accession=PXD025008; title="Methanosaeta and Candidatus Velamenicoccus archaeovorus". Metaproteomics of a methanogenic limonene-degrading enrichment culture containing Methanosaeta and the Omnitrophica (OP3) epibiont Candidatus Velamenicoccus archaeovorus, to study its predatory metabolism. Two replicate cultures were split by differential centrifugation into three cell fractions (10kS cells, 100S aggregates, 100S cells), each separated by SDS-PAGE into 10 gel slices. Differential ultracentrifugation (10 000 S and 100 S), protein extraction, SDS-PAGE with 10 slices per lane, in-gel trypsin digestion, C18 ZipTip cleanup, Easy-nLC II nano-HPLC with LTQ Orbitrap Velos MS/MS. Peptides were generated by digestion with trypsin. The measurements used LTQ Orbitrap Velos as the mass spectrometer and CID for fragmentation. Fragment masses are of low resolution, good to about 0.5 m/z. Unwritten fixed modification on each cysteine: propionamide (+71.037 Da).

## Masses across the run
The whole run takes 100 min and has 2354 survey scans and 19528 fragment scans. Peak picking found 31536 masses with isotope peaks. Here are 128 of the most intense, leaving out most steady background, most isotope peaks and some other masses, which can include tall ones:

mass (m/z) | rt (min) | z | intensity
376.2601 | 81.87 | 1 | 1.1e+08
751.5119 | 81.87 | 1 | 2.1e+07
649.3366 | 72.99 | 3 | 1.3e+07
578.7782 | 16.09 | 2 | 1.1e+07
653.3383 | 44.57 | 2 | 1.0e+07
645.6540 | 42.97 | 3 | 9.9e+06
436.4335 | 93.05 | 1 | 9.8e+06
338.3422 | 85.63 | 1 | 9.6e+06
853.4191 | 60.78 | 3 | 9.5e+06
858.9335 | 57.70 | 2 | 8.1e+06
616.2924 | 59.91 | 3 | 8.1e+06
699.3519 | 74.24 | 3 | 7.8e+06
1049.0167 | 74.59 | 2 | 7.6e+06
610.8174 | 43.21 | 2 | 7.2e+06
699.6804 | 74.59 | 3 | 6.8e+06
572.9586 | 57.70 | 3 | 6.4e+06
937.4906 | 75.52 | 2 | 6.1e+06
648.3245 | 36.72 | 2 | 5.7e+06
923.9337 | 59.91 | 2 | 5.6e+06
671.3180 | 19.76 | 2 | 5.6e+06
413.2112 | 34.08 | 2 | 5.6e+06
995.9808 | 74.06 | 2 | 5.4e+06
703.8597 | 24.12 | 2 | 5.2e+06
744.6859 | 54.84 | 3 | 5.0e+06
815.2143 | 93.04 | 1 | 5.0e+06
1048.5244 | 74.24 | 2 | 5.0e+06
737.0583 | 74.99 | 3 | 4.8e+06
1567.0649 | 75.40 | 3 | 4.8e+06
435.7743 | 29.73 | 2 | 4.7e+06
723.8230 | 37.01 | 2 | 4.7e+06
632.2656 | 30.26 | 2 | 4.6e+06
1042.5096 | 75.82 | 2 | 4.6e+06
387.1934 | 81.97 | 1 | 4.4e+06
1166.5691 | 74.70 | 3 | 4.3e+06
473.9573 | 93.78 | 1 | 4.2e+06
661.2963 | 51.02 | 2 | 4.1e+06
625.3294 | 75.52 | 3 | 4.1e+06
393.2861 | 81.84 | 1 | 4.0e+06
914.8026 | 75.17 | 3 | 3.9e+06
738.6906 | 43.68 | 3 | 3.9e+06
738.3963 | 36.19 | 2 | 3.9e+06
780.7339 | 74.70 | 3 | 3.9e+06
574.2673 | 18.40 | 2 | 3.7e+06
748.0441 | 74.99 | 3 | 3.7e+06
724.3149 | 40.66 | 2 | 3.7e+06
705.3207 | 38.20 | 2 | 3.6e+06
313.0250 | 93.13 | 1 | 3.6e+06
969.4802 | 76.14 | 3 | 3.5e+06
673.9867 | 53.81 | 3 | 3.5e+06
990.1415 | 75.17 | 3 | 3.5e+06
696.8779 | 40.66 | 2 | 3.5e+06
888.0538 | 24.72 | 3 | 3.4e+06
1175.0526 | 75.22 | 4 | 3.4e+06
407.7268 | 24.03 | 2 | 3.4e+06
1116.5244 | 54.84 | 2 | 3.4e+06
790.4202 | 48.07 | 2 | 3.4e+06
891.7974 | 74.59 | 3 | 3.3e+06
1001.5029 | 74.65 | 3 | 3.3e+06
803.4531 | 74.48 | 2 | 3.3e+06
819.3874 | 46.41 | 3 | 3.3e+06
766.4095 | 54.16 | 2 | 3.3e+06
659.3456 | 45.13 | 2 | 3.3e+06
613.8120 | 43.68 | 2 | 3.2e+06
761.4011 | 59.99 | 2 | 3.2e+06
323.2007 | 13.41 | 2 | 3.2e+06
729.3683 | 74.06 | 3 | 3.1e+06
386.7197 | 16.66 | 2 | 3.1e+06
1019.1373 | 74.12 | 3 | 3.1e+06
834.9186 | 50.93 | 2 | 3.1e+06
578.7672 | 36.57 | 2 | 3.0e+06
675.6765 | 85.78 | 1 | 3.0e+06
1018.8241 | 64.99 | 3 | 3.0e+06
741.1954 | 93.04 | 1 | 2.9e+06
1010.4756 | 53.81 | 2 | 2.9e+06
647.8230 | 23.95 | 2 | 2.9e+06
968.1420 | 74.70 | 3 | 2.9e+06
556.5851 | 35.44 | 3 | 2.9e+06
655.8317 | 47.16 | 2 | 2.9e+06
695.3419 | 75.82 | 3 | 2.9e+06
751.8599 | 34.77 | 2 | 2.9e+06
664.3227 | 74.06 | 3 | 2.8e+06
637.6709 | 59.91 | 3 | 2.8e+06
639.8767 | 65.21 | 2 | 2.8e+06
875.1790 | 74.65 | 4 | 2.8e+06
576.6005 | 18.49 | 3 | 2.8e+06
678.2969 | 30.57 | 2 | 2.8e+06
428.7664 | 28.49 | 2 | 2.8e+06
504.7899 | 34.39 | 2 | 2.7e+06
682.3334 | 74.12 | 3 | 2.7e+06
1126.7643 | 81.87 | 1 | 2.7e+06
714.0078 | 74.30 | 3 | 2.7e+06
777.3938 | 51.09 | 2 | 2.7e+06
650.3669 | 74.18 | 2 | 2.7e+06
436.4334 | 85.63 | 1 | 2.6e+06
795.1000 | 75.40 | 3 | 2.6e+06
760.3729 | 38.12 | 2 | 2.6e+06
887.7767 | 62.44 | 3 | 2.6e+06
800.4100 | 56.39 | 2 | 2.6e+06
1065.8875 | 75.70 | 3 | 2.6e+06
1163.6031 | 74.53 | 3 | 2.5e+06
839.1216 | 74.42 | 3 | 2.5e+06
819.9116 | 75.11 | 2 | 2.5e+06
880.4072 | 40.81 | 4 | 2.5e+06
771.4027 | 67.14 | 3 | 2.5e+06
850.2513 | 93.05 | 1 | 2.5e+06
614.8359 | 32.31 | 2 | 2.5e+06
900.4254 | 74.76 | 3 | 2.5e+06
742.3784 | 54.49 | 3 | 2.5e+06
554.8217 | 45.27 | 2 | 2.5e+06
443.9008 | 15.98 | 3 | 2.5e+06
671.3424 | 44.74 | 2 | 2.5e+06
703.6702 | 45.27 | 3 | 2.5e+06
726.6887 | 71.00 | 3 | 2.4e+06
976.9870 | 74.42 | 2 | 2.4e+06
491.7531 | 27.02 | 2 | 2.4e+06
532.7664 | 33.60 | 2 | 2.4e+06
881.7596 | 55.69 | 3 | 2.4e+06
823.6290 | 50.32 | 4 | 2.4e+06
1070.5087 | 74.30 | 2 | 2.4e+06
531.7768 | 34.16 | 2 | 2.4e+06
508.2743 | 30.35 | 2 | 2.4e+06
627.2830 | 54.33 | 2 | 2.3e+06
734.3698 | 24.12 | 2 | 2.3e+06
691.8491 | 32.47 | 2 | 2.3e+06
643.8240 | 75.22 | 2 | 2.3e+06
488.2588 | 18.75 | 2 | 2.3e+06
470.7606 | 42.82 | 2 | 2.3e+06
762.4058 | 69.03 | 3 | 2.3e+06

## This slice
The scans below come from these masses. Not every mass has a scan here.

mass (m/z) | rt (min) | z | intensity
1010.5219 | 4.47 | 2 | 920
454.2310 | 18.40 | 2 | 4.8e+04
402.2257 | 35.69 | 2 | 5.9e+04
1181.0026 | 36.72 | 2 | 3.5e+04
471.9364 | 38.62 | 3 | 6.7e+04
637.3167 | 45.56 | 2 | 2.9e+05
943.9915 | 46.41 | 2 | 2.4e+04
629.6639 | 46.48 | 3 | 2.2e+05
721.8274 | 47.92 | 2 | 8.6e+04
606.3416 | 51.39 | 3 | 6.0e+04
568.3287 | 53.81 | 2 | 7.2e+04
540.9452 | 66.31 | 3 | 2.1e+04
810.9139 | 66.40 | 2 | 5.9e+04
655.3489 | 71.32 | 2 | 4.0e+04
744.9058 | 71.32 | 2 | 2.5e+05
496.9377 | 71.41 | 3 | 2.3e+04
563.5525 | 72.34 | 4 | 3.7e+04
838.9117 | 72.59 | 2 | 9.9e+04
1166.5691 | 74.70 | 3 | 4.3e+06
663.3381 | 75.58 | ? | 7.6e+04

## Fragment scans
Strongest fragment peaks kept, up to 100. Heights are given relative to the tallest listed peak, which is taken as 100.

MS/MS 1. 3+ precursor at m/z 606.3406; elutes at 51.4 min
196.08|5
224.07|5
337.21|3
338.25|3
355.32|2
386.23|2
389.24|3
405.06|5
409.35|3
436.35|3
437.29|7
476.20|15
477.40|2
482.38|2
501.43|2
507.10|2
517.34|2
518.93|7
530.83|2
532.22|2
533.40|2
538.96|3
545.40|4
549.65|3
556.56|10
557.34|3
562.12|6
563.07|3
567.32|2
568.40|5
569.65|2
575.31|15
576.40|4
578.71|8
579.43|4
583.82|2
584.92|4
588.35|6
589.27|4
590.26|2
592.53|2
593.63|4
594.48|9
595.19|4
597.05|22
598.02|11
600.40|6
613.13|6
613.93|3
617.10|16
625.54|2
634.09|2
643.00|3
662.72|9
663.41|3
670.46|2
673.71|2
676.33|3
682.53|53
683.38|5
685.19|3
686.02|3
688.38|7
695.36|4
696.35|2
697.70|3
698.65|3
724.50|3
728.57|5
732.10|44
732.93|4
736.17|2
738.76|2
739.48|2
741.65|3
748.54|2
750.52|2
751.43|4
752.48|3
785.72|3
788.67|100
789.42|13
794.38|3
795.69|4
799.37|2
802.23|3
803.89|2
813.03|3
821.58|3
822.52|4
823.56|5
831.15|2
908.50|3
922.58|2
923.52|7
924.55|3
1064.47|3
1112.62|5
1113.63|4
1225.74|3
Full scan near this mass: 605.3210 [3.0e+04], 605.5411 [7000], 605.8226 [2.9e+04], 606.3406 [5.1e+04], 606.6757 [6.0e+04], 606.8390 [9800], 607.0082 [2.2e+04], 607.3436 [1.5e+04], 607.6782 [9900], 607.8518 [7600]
Peptide candidates:
* QLLVMRPYQIVATER | high, 99%
Fragment annotation:
  788.67 y13^2
  682.53 y11^2
  732.10 y12^2
  617.10 y10^2
  476.20 y4
  575.31 y5
  556.56 b9-H2O^2
  662.72 b11-H2O^2 or b11-NH3^2
  688.38 y6
  576.40 y5 M+1
  477.40 y4 M+1
  355.32 b3

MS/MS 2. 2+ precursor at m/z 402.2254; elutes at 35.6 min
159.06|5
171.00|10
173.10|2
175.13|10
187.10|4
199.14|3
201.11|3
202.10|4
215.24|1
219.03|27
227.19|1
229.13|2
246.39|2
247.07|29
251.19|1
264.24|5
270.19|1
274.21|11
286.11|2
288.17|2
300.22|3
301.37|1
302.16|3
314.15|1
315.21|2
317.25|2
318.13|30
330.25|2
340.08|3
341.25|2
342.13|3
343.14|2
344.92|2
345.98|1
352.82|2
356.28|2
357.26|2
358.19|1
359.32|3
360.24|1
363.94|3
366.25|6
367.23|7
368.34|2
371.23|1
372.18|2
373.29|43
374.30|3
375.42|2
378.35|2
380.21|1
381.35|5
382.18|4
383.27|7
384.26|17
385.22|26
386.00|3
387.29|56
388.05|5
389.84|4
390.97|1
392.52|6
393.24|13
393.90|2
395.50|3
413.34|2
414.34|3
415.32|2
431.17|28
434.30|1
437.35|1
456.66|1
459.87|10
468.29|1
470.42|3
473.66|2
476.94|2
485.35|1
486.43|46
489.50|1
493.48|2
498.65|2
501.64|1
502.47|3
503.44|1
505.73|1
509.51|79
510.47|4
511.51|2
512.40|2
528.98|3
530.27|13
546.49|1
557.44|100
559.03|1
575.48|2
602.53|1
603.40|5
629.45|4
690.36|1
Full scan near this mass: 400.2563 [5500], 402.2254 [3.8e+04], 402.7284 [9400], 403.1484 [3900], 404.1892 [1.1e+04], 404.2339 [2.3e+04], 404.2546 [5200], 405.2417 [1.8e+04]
Peptide candidates:
* DMALVVR | high, 99%
Fragment annotation:
  557.44 y5
  486.43 y4
  373.29 y3
  318.13 b3
  247.07 b2
  431.17 b4
  219.03 a2
  530.27 b5
  393.24 p-H2O^2
  274.21 y2
  175.13 y1
  629.45 b6
  300.22 b3-H2O
  374.30 y3 M+1

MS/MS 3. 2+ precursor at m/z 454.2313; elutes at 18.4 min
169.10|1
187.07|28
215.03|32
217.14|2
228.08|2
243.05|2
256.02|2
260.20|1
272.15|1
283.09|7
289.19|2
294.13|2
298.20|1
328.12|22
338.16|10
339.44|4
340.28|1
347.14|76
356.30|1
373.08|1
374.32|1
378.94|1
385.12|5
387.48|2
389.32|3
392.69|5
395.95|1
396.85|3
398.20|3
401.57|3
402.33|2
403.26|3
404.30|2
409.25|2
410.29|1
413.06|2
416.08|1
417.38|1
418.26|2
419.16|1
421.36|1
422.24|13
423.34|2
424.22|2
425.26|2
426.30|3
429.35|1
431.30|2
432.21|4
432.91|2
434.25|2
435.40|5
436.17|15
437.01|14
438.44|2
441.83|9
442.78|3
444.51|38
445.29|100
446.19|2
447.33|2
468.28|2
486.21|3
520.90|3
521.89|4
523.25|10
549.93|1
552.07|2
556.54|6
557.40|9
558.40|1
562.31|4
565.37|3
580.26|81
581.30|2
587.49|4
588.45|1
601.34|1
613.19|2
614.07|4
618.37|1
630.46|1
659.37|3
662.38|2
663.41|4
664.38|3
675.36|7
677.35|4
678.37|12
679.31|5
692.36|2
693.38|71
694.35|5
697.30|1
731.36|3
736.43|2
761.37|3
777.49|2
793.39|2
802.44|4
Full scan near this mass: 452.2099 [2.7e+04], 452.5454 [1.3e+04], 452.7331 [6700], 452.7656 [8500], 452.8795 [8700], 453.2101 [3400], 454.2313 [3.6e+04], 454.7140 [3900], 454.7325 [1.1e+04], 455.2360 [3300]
Peptide candidates:
* DVLGTQM[+15.9949]K | high, 99%
Fragment annotation:
  445.29 p-H2O^2
  580.26 y5
  347.14 y6^2
  693.38 y6
  215.03 b2
  187.07 a2
  328.12 b3
  422.24 y3
  338.16 y6-H2O^2
  523.25 y4
  675.36 y6-H2O
  385.12 b4
  694.35 y6 M+1
  562.31 y5-H2O
  761.37 b7
  486.21 b5
  581.30 y5 M+1
  423.34 y3 M+1

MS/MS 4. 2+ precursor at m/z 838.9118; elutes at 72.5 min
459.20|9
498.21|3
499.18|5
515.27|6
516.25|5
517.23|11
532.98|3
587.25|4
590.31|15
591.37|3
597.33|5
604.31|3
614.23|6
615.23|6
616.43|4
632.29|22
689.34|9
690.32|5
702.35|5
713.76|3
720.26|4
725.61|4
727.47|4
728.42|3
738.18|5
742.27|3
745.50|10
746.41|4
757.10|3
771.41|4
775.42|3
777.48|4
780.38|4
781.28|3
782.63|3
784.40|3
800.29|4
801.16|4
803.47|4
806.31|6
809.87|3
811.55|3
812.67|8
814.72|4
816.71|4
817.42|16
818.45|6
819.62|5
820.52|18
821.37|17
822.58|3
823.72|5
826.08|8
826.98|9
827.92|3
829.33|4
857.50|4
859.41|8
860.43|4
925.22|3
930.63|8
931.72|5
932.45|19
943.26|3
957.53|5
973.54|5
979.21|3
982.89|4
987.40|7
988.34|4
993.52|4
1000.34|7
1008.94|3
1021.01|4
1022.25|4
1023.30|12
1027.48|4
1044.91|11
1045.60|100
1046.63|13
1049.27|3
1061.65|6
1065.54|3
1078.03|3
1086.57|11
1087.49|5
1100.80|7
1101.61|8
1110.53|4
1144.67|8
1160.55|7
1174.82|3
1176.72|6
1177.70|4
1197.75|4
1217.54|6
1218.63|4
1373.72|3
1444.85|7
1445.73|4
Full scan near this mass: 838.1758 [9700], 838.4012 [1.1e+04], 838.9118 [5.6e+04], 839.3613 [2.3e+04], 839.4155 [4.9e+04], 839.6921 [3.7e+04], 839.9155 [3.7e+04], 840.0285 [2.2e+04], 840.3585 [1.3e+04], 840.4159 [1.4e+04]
Peptide candidates:
* GEEALDMLQVMNIGR selected as M+1 | high, 99%
Fragment annotation:
  817.42 y7
  590.31 y5
  1086.57 b10
  745.50 y13^2
  459.20 y4
  689.34 y6
  859.41 b8
  930.63 y8
  987.40 b9
  1061.65 y9
  1217.54 b11
  615.23 b6
  818.45 y7 M+1
  1087.49 b10 M+1
  597.33 b6-H2O
  690.32 y6 M+1
  931.72 y8 M+1
  1218.63 b11 M+1
  988.34 b9 M+1
  587.25 a6
  860.43 b8 M+1
  591.37 y5 M+1

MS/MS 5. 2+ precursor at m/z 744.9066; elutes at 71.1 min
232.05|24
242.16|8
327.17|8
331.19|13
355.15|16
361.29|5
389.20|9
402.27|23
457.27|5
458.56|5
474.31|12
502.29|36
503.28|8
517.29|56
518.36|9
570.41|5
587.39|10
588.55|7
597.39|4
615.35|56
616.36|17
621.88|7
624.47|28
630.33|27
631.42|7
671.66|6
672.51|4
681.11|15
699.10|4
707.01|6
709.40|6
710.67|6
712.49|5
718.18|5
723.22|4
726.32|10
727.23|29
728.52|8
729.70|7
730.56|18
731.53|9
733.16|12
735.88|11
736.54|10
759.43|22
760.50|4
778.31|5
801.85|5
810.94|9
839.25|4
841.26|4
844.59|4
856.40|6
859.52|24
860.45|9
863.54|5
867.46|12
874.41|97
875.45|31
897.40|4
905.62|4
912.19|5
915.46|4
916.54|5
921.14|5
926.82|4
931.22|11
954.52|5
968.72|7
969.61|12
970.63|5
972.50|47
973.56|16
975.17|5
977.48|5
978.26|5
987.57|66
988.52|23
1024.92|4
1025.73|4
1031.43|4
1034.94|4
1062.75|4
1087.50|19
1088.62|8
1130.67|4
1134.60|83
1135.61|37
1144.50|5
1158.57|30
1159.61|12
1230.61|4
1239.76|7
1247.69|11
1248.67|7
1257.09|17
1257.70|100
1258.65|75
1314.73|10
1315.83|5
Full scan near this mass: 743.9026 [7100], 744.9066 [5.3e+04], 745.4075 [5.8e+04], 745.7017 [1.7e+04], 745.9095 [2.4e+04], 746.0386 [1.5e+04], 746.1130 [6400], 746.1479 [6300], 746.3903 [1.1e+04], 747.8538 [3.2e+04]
Peptide candidates:
* GAIIFIDEIDAVGR | high, 99%
Fragment annotation:
  1257.70 b12
  874.41 y8
  1134.60 y10
  1258.65 b12 M+1
  987.57 y9
  615.35 b6
  517.29 y5
  972.50 b9
  1135.61 y10 M+1
  502.29 b5
  875.45 y8 M+1
  1158.57 b11
  624.47 y11^2
  630.33 y6
  859.52 b8
  232.05 y2
  402.27 y4
  988.52 y9 M+1
  759.43 y7
  1087.50 b10
  730.56 b7
  616.36 b6 M+1
  973.56 b9 M+1
  355.15 b4
  681.11 y12^2
  331.19 y3
  1159.61 b11 M+1
  474.31 a5
  735.88 p-H2O^2
  1247.69 y11
  1314.73 b13
  587.39 a6
  731.53 b7 M+1
  518.36 y5 M+1
  860.45 b8 M+1
  327.17 a4
  1088.62 b10 M+1
  503.28 b5 M+1
  242.16 b3
  1248.67 y11 M+1
  1239.76 b12-H2O
  631.42 y6 M+1
  856.40 y8-H2O
  954.52 b9-H2O
  1315.83 b13 M+1
  712.49 b7-H2O
  597.39 b6-H2O
  760.50 y7 M+1
  1230.61 y11-NH3

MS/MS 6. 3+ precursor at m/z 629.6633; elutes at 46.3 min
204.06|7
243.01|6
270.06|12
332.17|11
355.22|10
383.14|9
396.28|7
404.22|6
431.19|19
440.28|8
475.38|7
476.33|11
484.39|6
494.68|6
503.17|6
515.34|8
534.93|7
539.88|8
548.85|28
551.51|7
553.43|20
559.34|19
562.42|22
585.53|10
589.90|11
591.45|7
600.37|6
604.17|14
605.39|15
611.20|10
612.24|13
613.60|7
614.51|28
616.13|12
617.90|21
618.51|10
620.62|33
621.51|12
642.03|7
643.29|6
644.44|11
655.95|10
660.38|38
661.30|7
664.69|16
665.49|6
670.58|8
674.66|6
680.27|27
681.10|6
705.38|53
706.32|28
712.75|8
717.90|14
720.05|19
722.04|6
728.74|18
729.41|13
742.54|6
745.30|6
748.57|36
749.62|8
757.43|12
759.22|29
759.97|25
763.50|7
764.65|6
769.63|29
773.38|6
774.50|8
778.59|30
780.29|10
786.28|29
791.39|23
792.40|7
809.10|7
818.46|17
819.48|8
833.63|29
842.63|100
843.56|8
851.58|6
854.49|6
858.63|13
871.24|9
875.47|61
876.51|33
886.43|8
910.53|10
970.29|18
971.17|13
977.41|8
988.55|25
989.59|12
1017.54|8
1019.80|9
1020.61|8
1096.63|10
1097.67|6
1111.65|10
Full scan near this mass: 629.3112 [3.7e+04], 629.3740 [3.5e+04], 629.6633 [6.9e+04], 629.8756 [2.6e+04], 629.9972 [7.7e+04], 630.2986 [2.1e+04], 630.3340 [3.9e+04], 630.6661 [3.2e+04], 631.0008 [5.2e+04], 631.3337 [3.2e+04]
Peptide candidates:
* IAHATVLGFGEMTQVQGK | high, 99%
Fragment annotation:
  842.63 b16^2
  660.38 y6
  778.59 b15^2
  548.85 b11^2
  614.51 b12^2
  791.39 y7
  559.34 y5
  431.19 y4
  605.39 b12-H2O^2
  332.17 y3
  655.95 b13-H2O^2
  910.53 b9
  1096.63 b11
  871.24 b17^2
  539.88 b11-H2O^2
  977.41 y9
  661.30 y6 M+1
  763.50 b8
  396.28 y7^2
  204.06 y2
  591.45 y11^2
  792.40 y7 M+1
  773.38 y7-H2O
  484.39 b10^2
  643.29 y6-NH3
  1097.67 b11 M+1

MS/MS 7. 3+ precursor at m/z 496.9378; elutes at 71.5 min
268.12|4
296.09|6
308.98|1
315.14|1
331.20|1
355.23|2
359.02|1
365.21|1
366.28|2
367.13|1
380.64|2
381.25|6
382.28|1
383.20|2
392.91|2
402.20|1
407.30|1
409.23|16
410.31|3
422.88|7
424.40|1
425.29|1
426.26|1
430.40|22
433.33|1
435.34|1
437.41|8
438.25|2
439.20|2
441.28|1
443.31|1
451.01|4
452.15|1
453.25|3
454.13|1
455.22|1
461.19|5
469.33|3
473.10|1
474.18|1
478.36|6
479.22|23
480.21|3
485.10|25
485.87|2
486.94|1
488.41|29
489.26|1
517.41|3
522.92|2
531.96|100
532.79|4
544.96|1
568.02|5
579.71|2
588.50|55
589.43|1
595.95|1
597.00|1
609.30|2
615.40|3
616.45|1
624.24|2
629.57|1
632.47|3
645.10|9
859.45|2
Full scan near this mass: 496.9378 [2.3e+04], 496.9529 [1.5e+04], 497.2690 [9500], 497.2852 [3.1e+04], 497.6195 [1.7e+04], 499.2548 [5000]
Peptide candidates:
* GAIIFIDEIDAVGR | fairly high, 90%
Fragment annotation:
  430.40 b8^2
  568.02 y10^2
  517.41 y5
  615.40 b6
  579.71 b11^2
  616.45 b6 M+1

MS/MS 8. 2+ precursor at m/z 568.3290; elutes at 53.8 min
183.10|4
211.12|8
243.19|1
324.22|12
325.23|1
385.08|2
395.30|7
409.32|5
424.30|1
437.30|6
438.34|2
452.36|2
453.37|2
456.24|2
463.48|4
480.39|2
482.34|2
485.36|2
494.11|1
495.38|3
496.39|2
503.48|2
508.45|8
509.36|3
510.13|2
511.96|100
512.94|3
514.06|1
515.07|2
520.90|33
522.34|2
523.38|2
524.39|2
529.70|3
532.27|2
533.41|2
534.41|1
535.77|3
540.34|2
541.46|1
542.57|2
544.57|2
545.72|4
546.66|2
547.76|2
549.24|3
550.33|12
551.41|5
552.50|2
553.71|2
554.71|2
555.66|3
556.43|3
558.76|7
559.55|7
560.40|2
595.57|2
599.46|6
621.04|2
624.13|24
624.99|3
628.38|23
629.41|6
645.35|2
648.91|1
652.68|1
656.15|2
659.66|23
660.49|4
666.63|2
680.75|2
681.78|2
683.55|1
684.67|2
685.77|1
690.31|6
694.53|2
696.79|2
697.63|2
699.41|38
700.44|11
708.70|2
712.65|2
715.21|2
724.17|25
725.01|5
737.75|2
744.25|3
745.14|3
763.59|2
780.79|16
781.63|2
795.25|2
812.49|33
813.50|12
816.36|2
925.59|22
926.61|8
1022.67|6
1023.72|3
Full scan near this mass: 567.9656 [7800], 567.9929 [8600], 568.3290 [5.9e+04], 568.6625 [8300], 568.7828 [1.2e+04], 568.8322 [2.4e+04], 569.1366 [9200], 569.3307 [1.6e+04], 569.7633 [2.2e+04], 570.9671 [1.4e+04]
Peptide candidates:
* IPIIAGFNYK | high, 99%
Fragment annotation:
  511.96 y9^2
  699.41 y6
  812.49 y7
  628.38 y5
  925.59 y8
  324.22 b3
  813.50 y7 M+1
  700.44 y6 M+1
  926.61 y8 M+1
  508.45 b5
  211.12 b2
  1022.67 y9
  629.41 y5 M+1
  437.30 b4
  409.32 a4
  509.36 b5 M+1
  1023.72 y9 M+1
  438.34 b4 M+1

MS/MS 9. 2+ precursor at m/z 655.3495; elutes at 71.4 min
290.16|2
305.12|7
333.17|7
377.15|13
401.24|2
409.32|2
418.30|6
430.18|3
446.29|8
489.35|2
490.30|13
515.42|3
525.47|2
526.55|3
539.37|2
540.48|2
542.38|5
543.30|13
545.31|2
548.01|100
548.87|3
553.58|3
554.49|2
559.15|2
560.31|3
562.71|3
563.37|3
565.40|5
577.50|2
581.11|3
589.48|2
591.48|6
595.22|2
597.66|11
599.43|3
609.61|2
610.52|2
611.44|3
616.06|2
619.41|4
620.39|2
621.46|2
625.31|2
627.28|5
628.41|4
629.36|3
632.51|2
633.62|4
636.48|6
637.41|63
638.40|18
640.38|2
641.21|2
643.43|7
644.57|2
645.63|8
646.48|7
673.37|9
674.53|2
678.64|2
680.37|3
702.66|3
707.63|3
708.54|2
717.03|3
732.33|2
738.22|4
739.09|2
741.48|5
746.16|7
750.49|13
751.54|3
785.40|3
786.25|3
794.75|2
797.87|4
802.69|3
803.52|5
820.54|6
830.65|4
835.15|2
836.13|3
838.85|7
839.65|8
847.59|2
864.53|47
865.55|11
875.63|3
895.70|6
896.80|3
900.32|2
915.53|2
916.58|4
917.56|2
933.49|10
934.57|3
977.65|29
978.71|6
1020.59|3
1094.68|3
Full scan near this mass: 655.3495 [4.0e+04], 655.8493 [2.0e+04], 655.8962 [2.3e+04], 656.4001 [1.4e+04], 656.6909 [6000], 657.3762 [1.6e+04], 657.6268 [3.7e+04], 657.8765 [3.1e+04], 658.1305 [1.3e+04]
Peptide candidates:
* GAGFINIFLSDR | high, 99%
Fragment annotation:
  637.41 y5
  864.53 y7
  977.65 y8
  638.40 y5 M+1
  490.30 y4
  750.49 y6
  543.30 b6-NH3
  377.15 y3
  865.55 y7 M+1
  933.49 b9
  673.37 b7
  446.29 b5
  333.17 b4
  820.54 b8
  418.30 a5
  978.71 y8 M+1
  542.38 b6-H2O
  916.58 b9-NH3
  619.41 y5-H2O
  934.57 b9 M+1
  560.31 b6
  751.54 y6 M+1
  1020.59 b10
  915.53 b9-H2O
  290.16 y2
  674.53 b7 M+1
  917.56 b9-NH3 M+1

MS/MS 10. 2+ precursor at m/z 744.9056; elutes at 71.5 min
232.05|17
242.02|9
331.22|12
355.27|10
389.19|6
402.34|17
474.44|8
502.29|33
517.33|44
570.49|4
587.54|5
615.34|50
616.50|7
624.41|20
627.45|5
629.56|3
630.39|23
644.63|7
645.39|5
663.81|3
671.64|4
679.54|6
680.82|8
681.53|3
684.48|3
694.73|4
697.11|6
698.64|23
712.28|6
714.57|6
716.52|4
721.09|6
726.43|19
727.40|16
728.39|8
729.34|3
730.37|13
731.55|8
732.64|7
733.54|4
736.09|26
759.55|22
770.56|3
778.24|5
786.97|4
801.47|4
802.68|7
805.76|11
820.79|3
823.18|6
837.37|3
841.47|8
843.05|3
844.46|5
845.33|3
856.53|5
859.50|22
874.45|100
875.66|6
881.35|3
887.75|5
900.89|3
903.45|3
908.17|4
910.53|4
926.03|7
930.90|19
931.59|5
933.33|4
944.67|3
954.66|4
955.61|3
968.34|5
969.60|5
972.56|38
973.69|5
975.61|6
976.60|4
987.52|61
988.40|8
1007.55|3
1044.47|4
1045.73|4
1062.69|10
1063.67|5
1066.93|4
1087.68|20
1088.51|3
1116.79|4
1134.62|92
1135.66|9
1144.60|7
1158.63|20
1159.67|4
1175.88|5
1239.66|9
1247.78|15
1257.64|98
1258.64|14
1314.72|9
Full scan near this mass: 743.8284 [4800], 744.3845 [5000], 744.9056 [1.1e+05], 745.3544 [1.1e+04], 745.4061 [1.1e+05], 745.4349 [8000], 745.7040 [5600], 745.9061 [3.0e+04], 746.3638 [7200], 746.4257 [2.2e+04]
The same precursor as scan 5 and at about the same time. Recurring here: that scan's y5, y6, y7, y8, y9, y10, y11 and y11^2.
Peptide candidates:
* GAIIFIDEIDAVGR | high, 99%
Fragment annotation:
  874.45 y8
  1257.64 b12
  1134.62 y10
  987.52 y9
  615.34 b6
  517.33 y5
  972.56 b9
  502.29 b5
  736.09 p-H2O^2
  630.39 y6
  759.55 y7
  859.50 b8
  1087.68 b10
  1158.63 b11
  624.41 y11^2
  232.05 y2
  402.34 y4
  1247.78 y11
  1258.64 b12 M+1
  730.37 b7
  331.22 y3
  355.27 b4
  1314.72 b13
  1239.66 b12-H2O
  1135.66 y10 M+1
  988.40 y9 M+1
  841.47 b8-H2O
  616.50 b6 M+1
  856.53 y8-H2O
  969.60 y9-H2O
  973.69 b9 M+1
  1159.67 b11 M+1
  1088.51 b10 M+1

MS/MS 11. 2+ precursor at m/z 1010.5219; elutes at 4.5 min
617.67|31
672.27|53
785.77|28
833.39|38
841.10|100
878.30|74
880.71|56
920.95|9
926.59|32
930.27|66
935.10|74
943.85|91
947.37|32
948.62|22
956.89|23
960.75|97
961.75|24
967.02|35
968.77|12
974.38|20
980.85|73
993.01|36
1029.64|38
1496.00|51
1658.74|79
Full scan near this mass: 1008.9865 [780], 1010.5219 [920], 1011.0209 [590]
Peptide candidates: no confident match

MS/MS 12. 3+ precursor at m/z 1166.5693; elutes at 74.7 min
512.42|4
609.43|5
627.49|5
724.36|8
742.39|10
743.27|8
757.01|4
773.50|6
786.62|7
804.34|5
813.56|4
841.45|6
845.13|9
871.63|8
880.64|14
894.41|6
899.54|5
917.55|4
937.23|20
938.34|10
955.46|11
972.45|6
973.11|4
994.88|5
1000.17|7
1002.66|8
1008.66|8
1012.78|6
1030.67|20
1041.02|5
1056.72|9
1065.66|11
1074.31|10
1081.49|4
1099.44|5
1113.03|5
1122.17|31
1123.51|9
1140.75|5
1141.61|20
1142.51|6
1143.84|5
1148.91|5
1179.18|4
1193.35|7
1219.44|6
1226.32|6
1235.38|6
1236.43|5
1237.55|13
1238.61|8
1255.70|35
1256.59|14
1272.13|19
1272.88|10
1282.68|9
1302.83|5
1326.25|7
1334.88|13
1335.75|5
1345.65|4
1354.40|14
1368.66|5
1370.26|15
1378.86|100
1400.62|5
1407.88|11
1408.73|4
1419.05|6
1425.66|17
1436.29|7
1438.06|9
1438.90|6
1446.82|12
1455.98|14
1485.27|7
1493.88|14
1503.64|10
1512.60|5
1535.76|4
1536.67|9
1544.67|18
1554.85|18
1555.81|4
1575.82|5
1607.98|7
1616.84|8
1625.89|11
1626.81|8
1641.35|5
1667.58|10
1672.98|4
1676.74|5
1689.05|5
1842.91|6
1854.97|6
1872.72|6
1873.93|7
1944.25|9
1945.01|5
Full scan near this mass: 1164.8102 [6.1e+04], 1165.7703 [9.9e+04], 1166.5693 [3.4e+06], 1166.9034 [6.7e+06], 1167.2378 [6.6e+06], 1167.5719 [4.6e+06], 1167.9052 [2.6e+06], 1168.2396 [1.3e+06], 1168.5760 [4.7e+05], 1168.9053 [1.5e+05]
Peptide candidates: unidentified

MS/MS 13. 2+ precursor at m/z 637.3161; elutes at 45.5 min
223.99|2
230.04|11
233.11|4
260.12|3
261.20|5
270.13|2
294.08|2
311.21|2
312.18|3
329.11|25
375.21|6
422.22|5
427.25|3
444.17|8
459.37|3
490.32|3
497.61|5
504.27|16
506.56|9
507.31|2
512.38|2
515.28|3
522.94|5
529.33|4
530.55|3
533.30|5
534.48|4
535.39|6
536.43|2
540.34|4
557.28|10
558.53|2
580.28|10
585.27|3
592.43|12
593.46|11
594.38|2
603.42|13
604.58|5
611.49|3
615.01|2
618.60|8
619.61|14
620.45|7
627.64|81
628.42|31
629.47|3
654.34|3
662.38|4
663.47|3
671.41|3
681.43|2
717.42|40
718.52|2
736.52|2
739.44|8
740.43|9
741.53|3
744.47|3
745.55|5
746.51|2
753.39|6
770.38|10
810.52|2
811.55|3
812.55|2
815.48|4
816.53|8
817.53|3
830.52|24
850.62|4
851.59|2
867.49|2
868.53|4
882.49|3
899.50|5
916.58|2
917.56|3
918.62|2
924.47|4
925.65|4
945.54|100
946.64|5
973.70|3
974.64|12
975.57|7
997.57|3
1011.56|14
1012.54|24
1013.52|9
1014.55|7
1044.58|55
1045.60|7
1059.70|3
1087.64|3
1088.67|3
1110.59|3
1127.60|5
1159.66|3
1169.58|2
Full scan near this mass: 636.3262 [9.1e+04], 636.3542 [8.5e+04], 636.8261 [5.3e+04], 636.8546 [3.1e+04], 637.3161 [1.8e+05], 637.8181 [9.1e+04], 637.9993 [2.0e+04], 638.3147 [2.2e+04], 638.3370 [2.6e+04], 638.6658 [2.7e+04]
Peptide candidates:
* NDVDLNVEDLK | high, 99%
Fragment annotation:
  945.54 y8
  1044.58 y9
  717.42 y6
  329.11 b3
  830.52 y7
  504.27 y4
  603.42 y5
  230.04 b2
  580.28 y10^2
  557.28 b5
  770.38 b7
  444.17 b4
  1045.60 y9 M+1
  375.21 y3
  753.39 b7-NH3
  604.58 y5 M+1
  899.50 b8
  946.64 y8 M+1
  1127.60 b10
  529.33 a5
  540.34 b5-NH3
  1110.59 b10-NH3
  882.49 b8-NH3
  312.18 b3-NH3
  671.41 b6
  654.34 b6-NH3
  260.12 y2
  427.25 b4-NH3
  1159.66 y10
  718.52 y6 M+1
  311.21 b3-H2O

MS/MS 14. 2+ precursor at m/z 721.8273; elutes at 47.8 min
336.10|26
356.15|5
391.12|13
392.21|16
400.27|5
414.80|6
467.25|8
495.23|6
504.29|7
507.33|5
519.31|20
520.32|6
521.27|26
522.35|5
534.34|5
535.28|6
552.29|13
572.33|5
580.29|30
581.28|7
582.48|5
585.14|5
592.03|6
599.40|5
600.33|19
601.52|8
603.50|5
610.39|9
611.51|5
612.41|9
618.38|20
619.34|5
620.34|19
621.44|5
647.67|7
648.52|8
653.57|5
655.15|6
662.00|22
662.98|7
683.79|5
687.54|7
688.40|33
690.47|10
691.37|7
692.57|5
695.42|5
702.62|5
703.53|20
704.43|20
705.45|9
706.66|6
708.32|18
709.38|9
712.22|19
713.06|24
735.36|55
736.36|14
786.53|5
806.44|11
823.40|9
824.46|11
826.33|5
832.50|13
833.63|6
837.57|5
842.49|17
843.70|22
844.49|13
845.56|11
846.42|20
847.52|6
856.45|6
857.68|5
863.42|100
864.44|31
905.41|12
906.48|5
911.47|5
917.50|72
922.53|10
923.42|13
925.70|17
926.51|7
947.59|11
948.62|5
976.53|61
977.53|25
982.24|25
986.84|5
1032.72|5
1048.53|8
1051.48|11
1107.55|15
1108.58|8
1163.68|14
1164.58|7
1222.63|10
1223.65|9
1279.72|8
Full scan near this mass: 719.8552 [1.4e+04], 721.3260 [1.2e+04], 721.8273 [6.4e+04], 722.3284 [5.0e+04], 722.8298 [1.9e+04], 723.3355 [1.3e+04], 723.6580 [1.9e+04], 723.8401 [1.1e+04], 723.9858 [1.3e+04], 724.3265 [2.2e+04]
Peptide candidates:
* YGDMLQDVESASK | high, 99%
Fragment annotation:
  863.42 y8
  976.53 y9
  735.36 y7
  864.44 y8 M+1
  580.29 b5
  336.10 b3
  521.27 y5
  977.53 y9 M+1
  713.06 p-H2O^2
  846.42 y8-NH3
  620.34 y6
  708.32 b6
  392.21 y4
  1107.55 y10
  736.36 y7 M+1
  552.29 a5
  905.41 b8-NH3
  1051.48 b9
  922.53 b8
  1222.63 y11
  823.40 b7
  1223.65 y11 M+1
  709.38 b6 M+1
  1279.72 y12
  1108.58 y10 M+1
  467.25 b4
  504.29 y5-NH3
  581.28 b5 M+1
  847.52 y8-NH3 M+1
  621.44 y6 M+1
  522.35 y5 M+1
  906.48 b8-NH3 M+1

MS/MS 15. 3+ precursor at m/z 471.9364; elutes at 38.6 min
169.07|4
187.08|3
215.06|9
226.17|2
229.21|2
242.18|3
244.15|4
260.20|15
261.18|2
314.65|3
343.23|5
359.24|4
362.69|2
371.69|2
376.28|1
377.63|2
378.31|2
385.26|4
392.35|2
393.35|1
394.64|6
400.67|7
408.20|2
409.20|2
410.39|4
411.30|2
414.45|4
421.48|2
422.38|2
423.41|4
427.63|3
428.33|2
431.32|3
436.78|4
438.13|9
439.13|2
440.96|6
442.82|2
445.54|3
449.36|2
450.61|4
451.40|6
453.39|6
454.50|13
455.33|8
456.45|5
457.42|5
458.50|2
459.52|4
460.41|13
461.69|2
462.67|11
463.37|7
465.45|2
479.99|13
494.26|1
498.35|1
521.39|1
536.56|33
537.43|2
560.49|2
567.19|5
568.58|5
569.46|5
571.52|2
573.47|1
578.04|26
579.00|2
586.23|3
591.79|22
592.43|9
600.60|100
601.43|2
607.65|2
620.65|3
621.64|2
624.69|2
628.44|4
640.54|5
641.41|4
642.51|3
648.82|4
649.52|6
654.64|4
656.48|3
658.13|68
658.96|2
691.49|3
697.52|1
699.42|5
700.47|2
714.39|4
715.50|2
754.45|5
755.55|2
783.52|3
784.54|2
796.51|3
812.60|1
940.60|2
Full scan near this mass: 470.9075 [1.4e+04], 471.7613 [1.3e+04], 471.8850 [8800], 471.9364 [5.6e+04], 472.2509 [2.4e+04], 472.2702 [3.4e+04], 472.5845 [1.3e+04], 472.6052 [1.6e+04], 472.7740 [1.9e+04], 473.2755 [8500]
Peptide candidates:
* VDQIIQVKDDLK | high, 99%
Fragment annotation:
  600.60 y10^2
  658.13 y11^2
  536.56 y9^2
  578.04 b10^2
  591.79 y10-H2O^2 or y10-NH3^2
  260.20 y2
  479.99 y8^2
  462.67 b8^2
  438.13 b4-H2O
  215.06 b2
  343.23 b3
  796.51 b7
  439.13 b4-H2O M+1

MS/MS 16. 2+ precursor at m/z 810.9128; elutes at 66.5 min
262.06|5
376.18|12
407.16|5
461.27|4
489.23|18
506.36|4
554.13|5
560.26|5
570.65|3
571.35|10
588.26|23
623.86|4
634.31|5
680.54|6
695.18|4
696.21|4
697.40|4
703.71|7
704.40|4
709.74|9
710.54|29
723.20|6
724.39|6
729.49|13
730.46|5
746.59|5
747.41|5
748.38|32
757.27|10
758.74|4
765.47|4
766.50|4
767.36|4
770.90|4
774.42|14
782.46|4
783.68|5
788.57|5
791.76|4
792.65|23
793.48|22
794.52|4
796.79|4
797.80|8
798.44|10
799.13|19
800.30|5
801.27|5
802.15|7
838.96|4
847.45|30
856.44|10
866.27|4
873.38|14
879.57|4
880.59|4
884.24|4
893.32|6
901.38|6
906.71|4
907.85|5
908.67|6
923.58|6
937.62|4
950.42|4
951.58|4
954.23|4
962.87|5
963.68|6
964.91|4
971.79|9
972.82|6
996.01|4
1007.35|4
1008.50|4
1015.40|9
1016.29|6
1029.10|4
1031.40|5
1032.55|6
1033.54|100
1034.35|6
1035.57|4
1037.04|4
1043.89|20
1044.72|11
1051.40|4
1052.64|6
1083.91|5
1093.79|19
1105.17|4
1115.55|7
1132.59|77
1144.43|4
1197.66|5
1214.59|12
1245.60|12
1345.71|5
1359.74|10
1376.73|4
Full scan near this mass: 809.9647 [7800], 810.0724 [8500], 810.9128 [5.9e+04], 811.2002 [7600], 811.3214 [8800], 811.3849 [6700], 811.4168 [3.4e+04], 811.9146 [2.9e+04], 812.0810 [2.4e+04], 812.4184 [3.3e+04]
Peptide candidates:
* NFNIVWVNQVMEK | high, 99%
Fragment annotation:
  1033.54 y8
  1132.59 y9
  748.38 y6
  847.45 y7
  588.26 b5
  489.23 b4
  774.42 b6
  873.38 b7
  1245.60 y10
  1214.59 b10
  376.18 b3
  856.44 b7-NH3
  1359.74 y11
  571.35 b5-NH3
  1034.35 y8 M+1
  407.16 y3
  634.31 y5
  262.06 b2
  1345.71 b11
  560.26 a5
  1197.66 b10-NH3
  461.27 a4
  506.36 y4

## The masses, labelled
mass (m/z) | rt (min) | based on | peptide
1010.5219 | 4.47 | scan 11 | unknown
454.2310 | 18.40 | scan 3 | DVLGTQM[+15.9949]K
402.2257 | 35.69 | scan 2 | DMALVVR
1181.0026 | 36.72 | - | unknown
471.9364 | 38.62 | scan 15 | VDQIIQVKDDLK
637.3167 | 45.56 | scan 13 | NDVDLNVEDLK
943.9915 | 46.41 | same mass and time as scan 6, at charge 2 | IAHATVLGFGEMTQVQGK
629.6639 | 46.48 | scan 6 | IAHATVLGFGEMTQVQGK
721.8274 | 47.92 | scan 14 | YGDMLQDVESASK
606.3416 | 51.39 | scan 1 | QLLVMRPYQIVATER
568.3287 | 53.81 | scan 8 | IPIIAGFNYK
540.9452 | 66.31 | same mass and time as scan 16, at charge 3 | NFNIVWVNQVMEK
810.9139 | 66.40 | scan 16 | NFNIVWVNQVMEK
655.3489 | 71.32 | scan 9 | GAGFINIFLSDR
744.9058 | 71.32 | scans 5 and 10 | GAIIFIDEIDAVGR
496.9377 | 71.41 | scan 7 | GAIIFIDEIDAVGR
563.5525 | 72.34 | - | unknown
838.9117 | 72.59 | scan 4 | GEEALDMLQVMNIGR selected as M+1
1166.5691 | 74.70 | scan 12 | unknown
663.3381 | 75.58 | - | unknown